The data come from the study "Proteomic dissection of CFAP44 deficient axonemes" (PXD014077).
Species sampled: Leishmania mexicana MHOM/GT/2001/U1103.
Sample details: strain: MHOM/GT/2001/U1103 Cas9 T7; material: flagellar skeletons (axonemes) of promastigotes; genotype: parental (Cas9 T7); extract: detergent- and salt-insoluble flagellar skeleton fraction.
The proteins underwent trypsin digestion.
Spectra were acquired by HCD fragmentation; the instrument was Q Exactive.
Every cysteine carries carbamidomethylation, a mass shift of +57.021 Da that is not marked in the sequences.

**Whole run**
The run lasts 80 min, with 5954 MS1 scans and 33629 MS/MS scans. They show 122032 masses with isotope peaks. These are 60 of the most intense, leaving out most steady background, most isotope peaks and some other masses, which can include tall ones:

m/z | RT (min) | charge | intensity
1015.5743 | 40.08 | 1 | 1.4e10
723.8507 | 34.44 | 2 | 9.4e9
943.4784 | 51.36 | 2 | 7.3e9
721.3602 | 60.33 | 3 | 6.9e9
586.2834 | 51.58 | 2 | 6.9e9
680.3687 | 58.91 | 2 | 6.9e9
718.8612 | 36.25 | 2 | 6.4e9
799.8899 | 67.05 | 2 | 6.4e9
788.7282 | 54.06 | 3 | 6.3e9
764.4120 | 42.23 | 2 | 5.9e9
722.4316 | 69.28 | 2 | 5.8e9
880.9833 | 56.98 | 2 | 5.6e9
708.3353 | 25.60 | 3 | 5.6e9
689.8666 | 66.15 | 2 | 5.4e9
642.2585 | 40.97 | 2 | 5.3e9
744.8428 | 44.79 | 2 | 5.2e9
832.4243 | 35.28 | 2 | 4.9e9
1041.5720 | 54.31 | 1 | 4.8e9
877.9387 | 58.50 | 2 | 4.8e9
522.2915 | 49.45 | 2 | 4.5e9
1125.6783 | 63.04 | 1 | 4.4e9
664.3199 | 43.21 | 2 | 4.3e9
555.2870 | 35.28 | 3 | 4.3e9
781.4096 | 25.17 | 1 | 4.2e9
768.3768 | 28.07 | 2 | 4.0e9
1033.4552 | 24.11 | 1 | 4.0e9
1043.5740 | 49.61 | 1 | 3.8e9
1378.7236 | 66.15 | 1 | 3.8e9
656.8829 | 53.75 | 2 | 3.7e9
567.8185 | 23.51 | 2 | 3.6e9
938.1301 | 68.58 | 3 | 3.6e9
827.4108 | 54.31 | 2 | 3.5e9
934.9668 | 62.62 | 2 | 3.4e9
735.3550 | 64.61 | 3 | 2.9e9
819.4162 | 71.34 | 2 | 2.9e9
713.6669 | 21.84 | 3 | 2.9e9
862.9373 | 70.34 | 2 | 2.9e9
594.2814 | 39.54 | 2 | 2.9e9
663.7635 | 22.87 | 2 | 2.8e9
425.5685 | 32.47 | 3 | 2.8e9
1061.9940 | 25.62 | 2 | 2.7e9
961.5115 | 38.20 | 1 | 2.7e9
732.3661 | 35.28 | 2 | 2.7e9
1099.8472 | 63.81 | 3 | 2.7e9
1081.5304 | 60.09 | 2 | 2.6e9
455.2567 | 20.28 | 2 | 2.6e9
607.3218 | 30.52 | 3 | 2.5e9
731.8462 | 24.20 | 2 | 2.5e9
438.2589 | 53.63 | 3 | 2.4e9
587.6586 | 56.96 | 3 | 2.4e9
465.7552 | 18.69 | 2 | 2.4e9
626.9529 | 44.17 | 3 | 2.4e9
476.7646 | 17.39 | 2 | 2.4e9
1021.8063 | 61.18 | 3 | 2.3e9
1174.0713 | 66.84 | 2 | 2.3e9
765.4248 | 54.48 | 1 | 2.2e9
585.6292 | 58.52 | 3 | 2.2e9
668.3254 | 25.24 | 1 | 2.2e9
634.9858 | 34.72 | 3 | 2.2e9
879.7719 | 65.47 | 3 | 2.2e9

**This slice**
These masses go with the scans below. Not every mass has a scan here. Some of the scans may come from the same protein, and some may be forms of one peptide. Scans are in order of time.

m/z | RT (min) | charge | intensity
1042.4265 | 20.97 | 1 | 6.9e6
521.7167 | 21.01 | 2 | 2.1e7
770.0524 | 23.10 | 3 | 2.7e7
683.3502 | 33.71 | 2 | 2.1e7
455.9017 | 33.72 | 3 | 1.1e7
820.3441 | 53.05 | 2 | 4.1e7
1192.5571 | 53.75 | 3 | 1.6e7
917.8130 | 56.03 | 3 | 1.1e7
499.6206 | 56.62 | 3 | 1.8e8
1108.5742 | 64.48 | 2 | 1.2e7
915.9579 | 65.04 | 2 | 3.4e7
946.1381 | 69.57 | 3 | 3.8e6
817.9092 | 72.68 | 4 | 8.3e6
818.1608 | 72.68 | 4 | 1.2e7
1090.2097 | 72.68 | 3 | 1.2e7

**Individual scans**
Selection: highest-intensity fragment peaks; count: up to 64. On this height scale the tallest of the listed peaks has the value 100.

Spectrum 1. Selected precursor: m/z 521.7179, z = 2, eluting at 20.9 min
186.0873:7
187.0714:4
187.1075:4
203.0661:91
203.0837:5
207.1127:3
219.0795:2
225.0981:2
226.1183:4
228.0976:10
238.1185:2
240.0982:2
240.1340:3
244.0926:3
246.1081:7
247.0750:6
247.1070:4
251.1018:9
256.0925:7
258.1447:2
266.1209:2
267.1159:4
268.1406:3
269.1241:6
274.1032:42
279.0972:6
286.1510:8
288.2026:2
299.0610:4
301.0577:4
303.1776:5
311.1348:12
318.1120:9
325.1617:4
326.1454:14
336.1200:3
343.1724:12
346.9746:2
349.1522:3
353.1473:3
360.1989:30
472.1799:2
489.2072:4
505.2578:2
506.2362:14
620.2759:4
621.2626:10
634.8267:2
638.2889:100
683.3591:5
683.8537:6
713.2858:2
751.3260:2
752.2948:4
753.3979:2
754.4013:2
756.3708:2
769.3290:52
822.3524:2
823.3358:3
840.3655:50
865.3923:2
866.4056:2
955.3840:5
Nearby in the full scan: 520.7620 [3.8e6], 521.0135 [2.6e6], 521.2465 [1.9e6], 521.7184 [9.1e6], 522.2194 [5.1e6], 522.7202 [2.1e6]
Fragment assignments: 303.1776 = y2; 360.1989 = y3; 638.2889 = y5; 769.3290 = y6; 840.3655 = y7; 203.0661 = b2; 274.1032 = b3; 286.1510 = y2-17; 343.1724 = y3-17; 506.2362 = y4-17; 620.2759 = y5-18; 621.2626 = y5-17; 311.1348 = y5-17^2; 751.3260 = y6-18; 822.3524 = y7-18; 823.3358 = y7-17; 256.0925 = b3-18; 246.1081 = a3; 186.0873 = int GQ; 187.0714 = int DA; 203.0837 = int AM; 219.0795 = int MD-28; 247.0750 = int MD; 251.1018 = int DY-28; 279.0972 = int DY; 318.1120 = int DAM; 336.1200 = int DYG; 349.1522 = int YGQ
Match: SDAMDYGQR
Conf.: 0.99
From: Uncharacterized protein (LMXM_25_2200, E9AXV4)

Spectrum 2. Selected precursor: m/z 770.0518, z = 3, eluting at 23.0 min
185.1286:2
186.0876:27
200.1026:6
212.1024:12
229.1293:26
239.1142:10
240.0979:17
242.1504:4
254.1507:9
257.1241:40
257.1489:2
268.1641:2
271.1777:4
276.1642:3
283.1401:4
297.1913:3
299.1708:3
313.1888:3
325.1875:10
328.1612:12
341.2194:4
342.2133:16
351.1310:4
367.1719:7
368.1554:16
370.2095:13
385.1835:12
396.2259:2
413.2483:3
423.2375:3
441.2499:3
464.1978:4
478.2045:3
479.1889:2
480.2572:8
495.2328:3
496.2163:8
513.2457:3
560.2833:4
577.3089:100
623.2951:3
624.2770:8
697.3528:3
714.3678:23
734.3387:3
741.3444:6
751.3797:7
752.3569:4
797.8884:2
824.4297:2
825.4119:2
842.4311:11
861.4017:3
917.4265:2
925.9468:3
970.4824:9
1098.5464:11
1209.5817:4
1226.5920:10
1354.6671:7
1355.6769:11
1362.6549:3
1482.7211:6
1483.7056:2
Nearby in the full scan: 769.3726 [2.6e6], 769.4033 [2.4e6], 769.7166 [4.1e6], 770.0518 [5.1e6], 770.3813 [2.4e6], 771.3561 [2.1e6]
Fragment assignments: 276.1642 = y2; 423.2375 = y3; 480.2572 = y4; 577.3089 = y5; 714.3678 = y6; 842.4311 = y7; 970.4824 = y8; 1098.5464 = y9; 1226.5920 = y10; 1354.6671 = y11; 1482.7211 = y12; 186.0876 = b3; 257.1241 = b4; 370.2095 = b5; 441.2499 = b6; 697.3528 = b8; 825.4119 = b9; 1209.5817 = b12; 560.2833 = y5-17; 824.4297 = y7-18; 861.4017 = y14-17^2; 239.1142 = b4-18; 229.1293 = a4; 342.2133 = a5; 413.2483 = a6; 185.1286 = int AL; 200.1026 = int AQ; 242.1504 = int GAL; 299.1708 = int GGAL; 313.1888 = int LAQ; 328.1612 = int AQQ; 385.1835 = int QQQ; 513.2457 = int QQQQ; 1355.6769 = y11 isotope
Match: AGGALAQQQQQQQQQHPGFTR picked at isotope +1
Conf.: 0.95
From: NOT2/NOT3/NOT5 C-terminal domain-containing protein (LMXM_12_0350, E9ANW2)

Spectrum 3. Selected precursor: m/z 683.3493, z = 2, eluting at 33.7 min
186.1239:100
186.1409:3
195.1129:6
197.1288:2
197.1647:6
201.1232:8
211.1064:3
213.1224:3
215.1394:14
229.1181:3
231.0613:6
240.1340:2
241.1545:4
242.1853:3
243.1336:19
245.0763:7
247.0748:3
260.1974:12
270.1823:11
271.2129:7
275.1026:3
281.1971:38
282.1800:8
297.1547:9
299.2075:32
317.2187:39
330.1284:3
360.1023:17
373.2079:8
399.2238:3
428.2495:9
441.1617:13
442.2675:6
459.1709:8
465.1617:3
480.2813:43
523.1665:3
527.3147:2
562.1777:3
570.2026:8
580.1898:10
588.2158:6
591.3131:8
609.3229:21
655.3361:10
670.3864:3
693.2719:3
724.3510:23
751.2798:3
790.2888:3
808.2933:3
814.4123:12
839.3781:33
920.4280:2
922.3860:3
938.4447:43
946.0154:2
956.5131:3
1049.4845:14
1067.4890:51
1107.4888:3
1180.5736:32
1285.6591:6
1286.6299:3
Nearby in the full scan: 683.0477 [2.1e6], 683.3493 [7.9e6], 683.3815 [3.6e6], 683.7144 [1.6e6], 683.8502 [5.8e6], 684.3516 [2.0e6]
Fragment assignments: 260.1974 = y2; 317.2187 = y3; 480.2813 = y4; 609.3229 = y5; 724.3510 = y6; 839.3781 = y7; 938.4447 = y8; 1067.4890 = y9; 1180.5736 = y10; 186.1239 = b2; 299.2075 = b3; 428.2495 = b4; 527.3147 = b5; 1049.4845 = b9; 242.1853 = y2-18; 591.3131 = y5-18; 920.4280 = y8-18; 281.1971 = b3-18; 282.1800 = b3-17; 271.2129 = a3; 201.1232 = int EV-28; 211.1064 = int EV-18; 215.1394 = int IE-28; 229.1181 = int EV; 231.0613 = int DD; 243.1336 = int IE; 245.0763 = int DE; 330.1284 = int VDD; 360.1023 = int DDE; 459.1709 = int EVDD; 465.1617 = int DEYG; 523.1665 = int DDEY
Match: GKIEVDDEYGLK
Conf.: 0.99
From: NOT2/NOT3/NOT5 C-terminal domain-containing protein (LMXM_12_0350, E9ANW2)

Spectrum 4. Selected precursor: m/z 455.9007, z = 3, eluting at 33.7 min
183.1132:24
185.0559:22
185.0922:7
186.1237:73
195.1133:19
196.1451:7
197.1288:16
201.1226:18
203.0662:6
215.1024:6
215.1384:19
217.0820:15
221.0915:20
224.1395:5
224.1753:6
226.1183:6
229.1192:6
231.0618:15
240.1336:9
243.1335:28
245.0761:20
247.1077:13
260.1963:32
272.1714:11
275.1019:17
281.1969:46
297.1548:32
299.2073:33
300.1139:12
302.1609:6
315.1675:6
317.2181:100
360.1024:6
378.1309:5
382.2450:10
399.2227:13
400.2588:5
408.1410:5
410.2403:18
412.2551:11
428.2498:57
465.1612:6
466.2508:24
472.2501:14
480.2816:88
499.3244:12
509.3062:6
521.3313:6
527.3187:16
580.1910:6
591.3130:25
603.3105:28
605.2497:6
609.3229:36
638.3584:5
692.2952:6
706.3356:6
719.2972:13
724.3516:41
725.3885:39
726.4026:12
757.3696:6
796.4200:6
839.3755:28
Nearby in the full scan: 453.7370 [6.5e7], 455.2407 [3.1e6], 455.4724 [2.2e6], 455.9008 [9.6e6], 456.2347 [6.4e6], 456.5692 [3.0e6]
Same neutral mass as scan 3, at another charge and at about the same time. Shared peaks include that scan's b4, b5, y2, y3, y4, y5, y6 and y7.
Fragment assignments: 260.1963 = y2; 317.2181 = y3; 480.2816 = y4; 609.3229 = y5; 724.3516 = y6; 839.3755 = y7; 186.1237 = b2; 299.2073 = b3; 428.2498 = b4; 527.3187 = b5; 757.3696 = b7; 591.3130 = y5-18; 706.3356 = y6-18; 281.1969 = b3-18; 410.2403 = b4-18; 509.3062 = b5-18; 499.3244 = a5; 201.1226 = int EV-28; 203.0662 = int DD-28; 215.1024 = int VD; 215.1384 = int IE-28; 217.0820 = int DE-28; 221.0915 = int YG; 229.1192 = int EV; 231.0618 = int DD; 243.1335 = int IE; 245.0761 = int DE; 360.1024 = int DDE; 408.1410 = int DEY; 465.1612 = int DEYG
Match: GKIEVDDEYGLK
Conf.: 0.99
From: NOT2/NOT3/NOT5 C-terminal domain-containing protein (LMXM_12_0350, E9ANW2)

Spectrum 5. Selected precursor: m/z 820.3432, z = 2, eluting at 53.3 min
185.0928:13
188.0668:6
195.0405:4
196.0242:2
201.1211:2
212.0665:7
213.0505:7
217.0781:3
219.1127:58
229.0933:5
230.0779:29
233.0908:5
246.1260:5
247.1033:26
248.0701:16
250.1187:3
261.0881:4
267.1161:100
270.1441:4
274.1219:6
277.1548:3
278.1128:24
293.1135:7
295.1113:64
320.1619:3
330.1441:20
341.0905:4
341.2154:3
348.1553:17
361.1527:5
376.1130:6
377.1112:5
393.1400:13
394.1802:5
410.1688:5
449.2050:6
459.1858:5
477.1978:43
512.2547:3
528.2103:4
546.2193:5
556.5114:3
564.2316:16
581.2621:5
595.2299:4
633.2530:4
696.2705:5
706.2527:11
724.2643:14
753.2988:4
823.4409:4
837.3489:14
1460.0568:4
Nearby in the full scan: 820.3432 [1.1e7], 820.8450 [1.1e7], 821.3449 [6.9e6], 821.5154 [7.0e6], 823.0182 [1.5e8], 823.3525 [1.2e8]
Fragment assignments: 247.1033 = y2; 410.1688 = y3; 295.1113 = b2; 394.1802 = b3; 229.0933 = y2-18; 230.0779 = y2-17; 393.1400 = y3-17; 753.2988 = y6-17; 267.1161 = a2; 330.1441 = int PSY-18; 348.1553 = int PSY; 361.1527 = int SCI; 377.1112 = int ESC; 477.1978 = int PSYE; 564.2316 = int PSYES; 724.2643 = int PSYESC
Match: YMVPSYESCIYNN
Conf.: 0.75
Other contenders: anything else - 0.25
From: Uncharacterized protein (LMXM_25_2200, E9AXV4), if the peptide is right

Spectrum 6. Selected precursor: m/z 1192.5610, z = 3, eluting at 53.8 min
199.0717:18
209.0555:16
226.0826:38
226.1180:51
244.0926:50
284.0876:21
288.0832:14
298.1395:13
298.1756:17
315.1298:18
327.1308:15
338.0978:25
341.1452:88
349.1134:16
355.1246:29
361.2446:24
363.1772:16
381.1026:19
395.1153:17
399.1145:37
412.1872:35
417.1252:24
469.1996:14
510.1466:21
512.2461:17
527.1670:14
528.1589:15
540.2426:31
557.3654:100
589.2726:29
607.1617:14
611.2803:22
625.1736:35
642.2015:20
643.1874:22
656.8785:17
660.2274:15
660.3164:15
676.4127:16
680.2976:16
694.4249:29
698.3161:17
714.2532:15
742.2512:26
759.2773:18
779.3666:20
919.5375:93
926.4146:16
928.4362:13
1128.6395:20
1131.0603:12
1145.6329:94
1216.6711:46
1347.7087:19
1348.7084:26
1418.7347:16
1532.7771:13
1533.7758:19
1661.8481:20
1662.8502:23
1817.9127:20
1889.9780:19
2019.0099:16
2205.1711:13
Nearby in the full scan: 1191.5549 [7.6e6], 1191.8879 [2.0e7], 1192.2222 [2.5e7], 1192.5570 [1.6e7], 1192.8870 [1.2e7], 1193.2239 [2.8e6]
Fragment assignments: 361.2446 = y3; 557.3654 = y5; 694.4249 = y6; 919.5375 = y8; 1145.6329 = y10; 1216.6711 = y11; 1347.7087 = y12; 1418.7347 = y13; 1532.7771 = y14; 1661.8481 = y15; 1817.9127 = y17; 244.0926 = b2; 759.2773 = b7; 676.4127 = y6-18; 226.0826 = b2-18; 355.1246 = b3-18; 527.1670 = b5-18; 528.1589 = b5-17; 642.2015 = b6-18; 643.1874 = b6-17; 742.2512 = b7-17; 226.1180 = int PQ; 288.0832 = int GDD; 298.1395 = int APE; 298.1756 = int PVT; 315.1298 = int QDA; 341.1452 = int PQD; 363.1772 = int PQH; 417.1252 = int EGDD; 540.2426 = int PQDAGA; 589.2726 = int PEPQH; 1348.7084 = y12 isotope; 1533.7758 = y14 isotope; 1662.8502 = y15 isotope
Match: ENEGDDVPQDAGAASVEAGVENAMAPEPQHPVTIK picked at isotope +3
Conf.: 0.90
From: Elongin-C (LMXM_28_0280, E9AZI9)

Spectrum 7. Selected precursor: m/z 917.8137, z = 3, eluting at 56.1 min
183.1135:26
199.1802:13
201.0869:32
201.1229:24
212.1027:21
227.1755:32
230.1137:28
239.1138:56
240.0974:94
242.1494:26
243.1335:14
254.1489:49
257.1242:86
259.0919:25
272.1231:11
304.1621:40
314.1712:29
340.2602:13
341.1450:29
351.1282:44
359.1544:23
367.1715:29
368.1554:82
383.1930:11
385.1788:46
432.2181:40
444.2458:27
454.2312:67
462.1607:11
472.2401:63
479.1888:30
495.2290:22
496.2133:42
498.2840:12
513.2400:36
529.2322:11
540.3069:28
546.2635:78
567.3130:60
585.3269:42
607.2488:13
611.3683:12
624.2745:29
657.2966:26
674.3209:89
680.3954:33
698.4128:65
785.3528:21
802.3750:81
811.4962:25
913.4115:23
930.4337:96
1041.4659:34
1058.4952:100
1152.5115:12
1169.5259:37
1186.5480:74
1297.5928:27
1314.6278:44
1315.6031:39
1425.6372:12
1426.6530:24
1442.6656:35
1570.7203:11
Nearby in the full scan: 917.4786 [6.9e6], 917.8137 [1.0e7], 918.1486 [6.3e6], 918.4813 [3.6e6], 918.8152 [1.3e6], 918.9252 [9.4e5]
Fragment assignments: 304.1621 = y2; 432.2181 = y3; 546.2635 = y4; 674.3209 = y5; 802.3750 = y6; 930.4337 = y7; 1058.4952 = y8; 1186.5480 = y9; 1314.6278 = y10; 1442.6656 = y11; 1570.7203 = y12; 201.1229 = b2; 472.2401 = b5; 585.3269 = b6; 698.4128 = b7; 811.4962 = b8; 529.2322 = y4-17; 657.2966 = y5-17; 785.3528 = y6-17; 913.4115 = y7-17; 1041.4659 = y8-17; 1169.5259 = y9-17; 1297.5928 = y10-17; 1425.6372 = y11-17; 183.1135 = b2-18; 254.1489 = b3-18; 454.2312 = b5-18; 567.3130 = b6-18; 680.3954 = b7-18; 444.2458 = a5; 199.1802 = int LL-28; 201.0869 = int AE; 212.1027 = int SAA-18; 227.1755 = int LL; 230.1137 = int SAA; 242.1494 = int LQ; 243.1335 = int EL; 257.1242 = int QQ; 272.1231 = int AAE; 314.1712 = int AEL; 340.2602 = int LLL; 359.1544 = int SAAE; 513.2400 = int QQQQ; 1426.6530 = y11-17 isotope
Match: LSAAELLLLQQQQQQQQQQNQER picked at isotope +1
Conf.: 0.98
From: NOT2/NOT3/NOT5 C-terminal domain-containing protein (LMXM_12_0350, E9ANW2)

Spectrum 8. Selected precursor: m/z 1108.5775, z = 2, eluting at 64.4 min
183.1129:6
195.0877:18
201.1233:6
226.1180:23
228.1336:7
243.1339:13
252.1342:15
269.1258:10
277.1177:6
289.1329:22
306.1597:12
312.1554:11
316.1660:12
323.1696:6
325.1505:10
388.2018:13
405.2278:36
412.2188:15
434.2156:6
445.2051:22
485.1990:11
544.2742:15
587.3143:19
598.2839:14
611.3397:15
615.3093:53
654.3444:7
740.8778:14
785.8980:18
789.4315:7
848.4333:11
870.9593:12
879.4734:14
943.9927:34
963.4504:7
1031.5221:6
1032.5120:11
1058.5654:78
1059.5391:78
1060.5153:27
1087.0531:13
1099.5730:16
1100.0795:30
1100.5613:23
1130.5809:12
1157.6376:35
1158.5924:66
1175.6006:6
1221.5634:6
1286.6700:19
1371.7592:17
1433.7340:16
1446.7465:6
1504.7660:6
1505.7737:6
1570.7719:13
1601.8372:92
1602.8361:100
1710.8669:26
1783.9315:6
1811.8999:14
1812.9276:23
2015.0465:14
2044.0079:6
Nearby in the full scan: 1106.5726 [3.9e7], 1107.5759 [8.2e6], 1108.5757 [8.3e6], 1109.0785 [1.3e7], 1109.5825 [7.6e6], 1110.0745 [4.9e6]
Fragment assignments: 306.1597 = y2; 405.2278 = y3; 789.4315 = y7; 1058.5654 = y10; 1157.6376 = y11; 1286.6700 = y12; 1433.7340 = y13; 1504.7660 = y14; 1601.8372 = y15; 879.4734 = y16^2; 943.9927 = y17^2; 201.1233 = b2; 615.3093 = b5; 1158.5924 = b10; 1811.8999 = b17; 289.1329 = y2-17; 388.2018 = y3-17; 870.9593 = y16-17^2; 183.1129 = b2-18; 312.1554 = b3-18; 598.2839 = b5-17; 740.8778 = b14-18^2; 587.3143 = a5; 1130.5809 = a10; 1783.9315 = a17; 1099.5730 = p-18^2; 243.1339 = int LE; 277.1177 = int FE; 316.1660 = int PAF; 412.2188 = int PATAA; 445.2051 = int PAFE; 544.2742 = int PAFEV; 1100.0795 = p-18^2 isotope; 1505.7737 = y14 isotope; 1602.8361 = y15 isotope
Match: LSEERPAFEVPATAALEVMR
Conf.: 0.99
From: Elongin-C (LMXM_28_0280, E9AZI9)

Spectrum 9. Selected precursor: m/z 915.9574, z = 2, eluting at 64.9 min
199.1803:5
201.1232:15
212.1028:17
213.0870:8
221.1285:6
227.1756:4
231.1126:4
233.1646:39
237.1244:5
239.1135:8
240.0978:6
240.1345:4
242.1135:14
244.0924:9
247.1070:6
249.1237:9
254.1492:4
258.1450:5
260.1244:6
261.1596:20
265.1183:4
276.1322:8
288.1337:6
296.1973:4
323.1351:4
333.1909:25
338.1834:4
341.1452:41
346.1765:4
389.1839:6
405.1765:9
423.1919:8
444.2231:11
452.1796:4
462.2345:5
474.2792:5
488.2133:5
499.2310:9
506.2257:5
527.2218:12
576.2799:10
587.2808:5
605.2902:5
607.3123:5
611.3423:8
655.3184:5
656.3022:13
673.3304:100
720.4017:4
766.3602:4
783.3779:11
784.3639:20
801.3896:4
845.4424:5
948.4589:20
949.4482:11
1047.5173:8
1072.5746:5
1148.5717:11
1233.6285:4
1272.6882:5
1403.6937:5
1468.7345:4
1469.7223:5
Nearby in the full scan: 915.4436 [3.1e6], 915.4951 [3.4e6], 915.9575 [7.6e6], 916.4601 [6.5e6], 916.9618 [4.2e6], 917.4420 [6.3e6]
Fragment assignments: 333.1909 = y2; 462.2345 = y3; 576.2799 = y4; 673.3304 = y5; 801.3896 = y6; 948.4589 = y7; 1047.5173 = y8; 1148.5717 = y9; 261.1596 = b2; 444.2231 = y3-18; 655.3184 = y5-18; 656.3022 = y5-17; 783.3779 = y6-18; 784.3639 = y6-17; 233.1646 = a2; 201.1232 = int TV; 212.1028 = int PN; 221.1285 = int FT-28; 231.1126 = int FT-18; 237.1244 = int TY-28; 242.1135 = int TGT-18; 244.0924 = int NE; 247.1070 = int TY-18; 249.1237 = int FT; 260.1244 = int TGT; 265.1183 = int TY; 276.1322 = int FQ; 323.1351 = int PNE-18; 341.1452 = int PNE; 527.2218 = int PNEW
Match: IFTGTYTVFQPNEWK
Conf.: 0.99
From: NOT2/NOT3/NOT5 C-terminal domain-containing protein (LMXM_12_0350, E9ANW2)

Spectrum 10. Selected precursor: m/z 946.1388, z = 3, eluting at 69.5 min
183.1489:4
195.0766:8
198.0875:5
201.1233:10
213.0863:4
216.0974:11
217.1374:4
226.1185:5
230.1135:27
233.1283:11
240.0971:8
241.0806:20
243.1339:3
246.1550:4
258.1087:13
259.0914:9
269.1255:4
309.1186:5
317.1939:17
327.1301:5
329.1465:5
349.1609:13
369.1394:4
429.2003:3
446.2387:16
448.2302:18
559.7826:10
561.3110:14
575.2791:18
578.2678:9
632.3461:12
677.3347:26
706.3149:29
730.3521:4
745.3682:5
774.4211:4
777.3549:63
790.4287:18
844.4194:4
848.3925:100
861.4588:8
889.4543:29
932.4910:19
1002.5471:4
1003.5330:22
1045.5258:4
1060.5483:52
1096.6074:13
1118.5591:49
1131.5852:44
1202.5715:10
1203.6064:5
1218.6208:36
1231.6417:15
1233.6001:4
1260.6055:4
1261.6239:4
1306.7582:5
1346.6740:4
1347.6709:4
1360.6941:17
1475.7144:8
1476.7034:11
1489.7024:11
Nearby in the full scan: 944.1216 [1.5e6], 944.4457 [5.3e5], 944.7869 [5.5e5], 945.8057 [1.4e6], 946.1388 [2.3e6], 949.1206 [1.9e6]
Fragment assignments: 246.1550 = y2; 317.1939 = y3; 446.2387 = y4; 575.2791 = y5; 706.3149 = y6; 777.3549 = y7; 848.3925 = y8; 1060.5483 = y10; 1131.5852 = y11; 1218.6208 = y12; 1346.6740 = y13; 1475.7144 = y14; 230.1135 = b2; 578.2678 = b5; 677.3347 = b6; 790.4287 = b7; 861.4588 = b8; 932.4910 = b9; 1003.5330 = b10; 1118.5591 = b11; 559.7826 = b11^2; 1231.6417 = b12; 1360.6941 = b13; 745.3682 = b14^2; 213.0863 = b2-17; 198.0875 = int QS-18; 216.0974 = int QS; 226.1185 = int QP; 240.0971 = int EQ-18; 241.0806 = int EE-18; 243.1339 = int IE; 258.1087 = int EQ; 259.0914 = int EE; 329.1465 = int AAAD; 349.1609 = int PNH; 429.2003 = int ADIE; 448.2302 = int PNHV; 561.3110 = int PNHVI; 1347.6709 = y13 isotope
Match: TQPNHVIAAADIEEQSALVAAMEEAAR picked at isotope +1
Conf.: 0.99
From: NOT2/NOT3/NOT5 C-terminal domain-containing protein (LMXM_12_0350, E9ANW2)

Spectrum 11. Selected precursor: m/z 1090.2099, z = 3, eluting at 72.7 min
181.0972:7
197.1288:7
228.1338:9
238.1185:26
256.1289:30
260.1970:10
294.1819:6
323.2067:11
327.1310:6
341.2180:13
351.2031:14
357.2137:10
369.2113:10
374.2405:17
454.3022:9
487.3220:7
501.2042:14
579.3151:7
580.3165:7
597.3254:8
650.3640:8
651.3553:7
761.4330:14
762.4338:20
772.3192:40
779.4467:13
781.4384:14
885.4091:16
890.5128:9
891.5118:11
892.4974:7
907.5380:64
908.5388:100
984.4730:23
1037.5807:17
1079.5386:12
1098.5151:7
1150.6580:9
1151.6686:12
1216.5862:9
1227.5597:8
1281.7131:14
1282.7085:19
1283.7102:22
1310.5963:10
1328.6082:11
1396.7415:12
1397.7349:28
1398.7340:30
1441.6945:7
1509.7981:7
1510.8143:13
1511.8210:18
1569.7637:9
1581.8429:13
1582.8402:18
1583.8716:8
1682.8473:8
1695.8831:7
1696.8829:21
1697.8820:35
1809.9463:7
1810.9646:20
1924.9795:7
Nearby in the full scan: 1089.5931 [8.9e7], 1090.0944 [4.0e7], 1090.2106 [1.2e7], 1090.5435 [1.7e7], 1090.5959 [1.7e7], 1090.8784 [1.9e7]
Fragment assignments: 260.1970 = y2; 374.2405 = y3; 487.3220 = y4; 1079.5386 = y10; 1216.5862 = y11; 501.2042 = b4; 772.3192 = b7; 885.4091 = b8; 984.4730 = b9; 1098.5151 = b10; 1227.5597 = b11; 1328.6082 = b12; 1441.6945 = b13; 1569.7637 = b14; 1682.8473 = b15; 1924.9795 = b17; 357.2137 = y3-17; 1310.5963 = b12-18; 341.2180 = int INI
Match: NRDDVGDLVNETLQLLEQHGGEDAYINIK
Conf.: 0.99
From: Uncharacterized protein (LMXM_25_2200, E9AXV4)

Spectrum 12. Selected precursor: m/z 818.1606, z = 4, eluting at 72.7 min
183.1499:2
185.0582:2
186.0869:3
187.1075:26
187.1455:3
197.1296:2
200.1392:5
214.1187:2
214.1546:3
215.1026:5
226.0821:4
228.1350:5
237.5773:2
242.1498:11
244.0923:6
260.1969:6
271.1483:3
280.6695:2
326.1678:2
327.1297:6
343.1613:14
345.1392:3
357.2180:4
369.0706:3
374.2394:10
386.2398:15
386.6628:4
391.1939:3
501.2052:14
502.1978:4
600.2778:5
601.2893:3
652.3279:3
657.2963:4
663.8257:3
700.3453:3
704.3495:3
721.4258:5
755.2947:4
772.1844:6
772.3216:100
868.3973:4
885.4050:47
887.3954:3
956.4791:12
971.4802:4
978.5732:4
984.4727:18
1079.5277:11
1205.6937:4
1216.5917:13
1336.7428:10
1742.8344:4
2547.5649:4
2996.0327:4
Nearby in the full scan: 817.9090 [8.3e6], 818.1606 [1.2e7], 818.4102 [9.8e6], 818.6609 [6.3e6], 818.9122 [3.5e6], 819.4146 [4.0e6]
Fragment assignments: 260.1969 = y2; 374.2394 = y3; 721.4258 = y6; 1079.5277 = y10; 1216.5917 = y11; 271.1483 = b2; 501.2052 = b4; 600.2778 = b5; 657.2963 = b6; 772.3216 = b7; 386.6628 = b7^2; 885.4050 = b8; 984.4727 = b9; 357.2180 = y3-17; 663.8257 = y12-18^2; 755.2947 = b7-17; 956.4791 = a9; 187.1075 = int DV-28; 200.1392 = int IN-28; 214.1187 = int VN; 214.1546 = int LQ-28; 215.1026 = int DV; 226.0821 = int NE-18; 228.1350 = int IN; 242.1498 = int LQ; 244.0923 = int NE; 327.1297 = int NET-18; 343.1613 = int VNE; 345.1392 = int NET; 391.1939 = int YIN
Match: NRDDVGDLVNETLQLLEQHGGEDAYINIK picked at isotope +1
Conf.: 0.85
Other contenders: anything else - 0.15
From: Uncharacterized protein (LMXM_25_2200, E9AXV4)

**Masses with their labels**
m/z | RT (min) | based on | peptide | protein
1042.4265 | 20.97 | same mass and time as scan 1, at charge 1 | SDAMDYGQR | Uncharacterized protein (E9AXV4)
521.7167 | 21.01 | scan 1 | SDAMDYGQR | Uncharacterized protein (E9AXV4)
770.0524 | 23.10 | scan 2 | AGGALAQQQQQQQQQHPGFTR picked at isotope +1 | NOT2/NOT3/NOT5 C-terminal domain-containing protein (E9ANW2)
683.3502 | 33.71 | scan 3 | GKIEVDDEYGLK | NOT2/NOT3/NOT5 C-terminal domain-containing protein (E9ANW2)
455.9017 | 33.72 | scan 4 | GKIEVDDEYGLK | NOT2/NOT3/NOT5 C-terminal domain-containing protein (E9ANW2)
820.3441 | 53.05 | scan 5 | YMVPSYESCIYNN (uncertain) | Uncharacterized protein (E9AXV4), if the peptide is right
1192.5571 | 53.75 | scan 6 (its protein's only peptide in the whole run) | ENEGDDVPQDAGAASVEAGVENAMAPEPQHPVTIK picked at isotope +3 | Elongin-C (E9AZI9) (rests on one peptide)
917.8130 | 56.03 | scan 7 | LSAAELLLLQQQQQQQQQQNQER picked at isotope +1 | NOT2/NOT3/NOT5 C-terminal domain-containing protein (E9ANW2)
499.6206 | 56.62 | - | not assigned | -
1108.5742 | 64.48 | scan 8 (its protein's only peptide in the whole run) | LSEERPAFEVPATAALEVMR | Elongin-C (E9AZI9) (rests on one peptide)
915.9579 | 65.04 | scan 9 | IFTGTYTVFQPNEWK | NOT2/NOT3/NOT5 C-terminal domain-containing protein (E9ANW2)
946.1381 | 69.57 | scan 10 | TQPNHVIAAADIEEQSALVAAMEEAAR picked at isotope +1 | NOT2/NOT3/NOT5 C-terminal domain-containing protein (E9ANW2)
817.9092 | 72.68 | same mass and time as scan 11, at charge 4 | NRDDVGDLVNETLQLLEQHGGEDAYINIK | Uncharacterized protein (E9AXV4)
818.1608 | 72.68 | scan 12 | NRDDVGDLVNETLQLLEQHGGEDAYINIK picked at isotope +1 | Uncharacterized protein (E9AXV4)
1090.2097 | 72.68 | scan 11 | NRDDVGDLVNETLQLLEQHGGEDAYINIK | Uncharacterized protein (E9AXV4)

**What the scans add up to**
- Scans 1, 11 and 12: 2 peptides of Uncharacterized protein (LMXM_25_2200, E9AXV4). These scans cover residues 260-297 of its 310 residues. Scan 5 may belong here too.
- Scans 2, 3, 4, 7, 9 and 10: 5 peptides of NOT2/NOT3/NOT5 C-terminal domain-containing protein (LMXM_12_0350, E9ANW2). These scans cover residues 89-132, 303-314, 484-498 and 502-528 of its 571 residues.
- Scans 6 and 8: 2 peptides of Elongin-C (LMXM_28_0280, E9AZI9). These scans cover residues 118-152 and 190-209 of its 216 residues.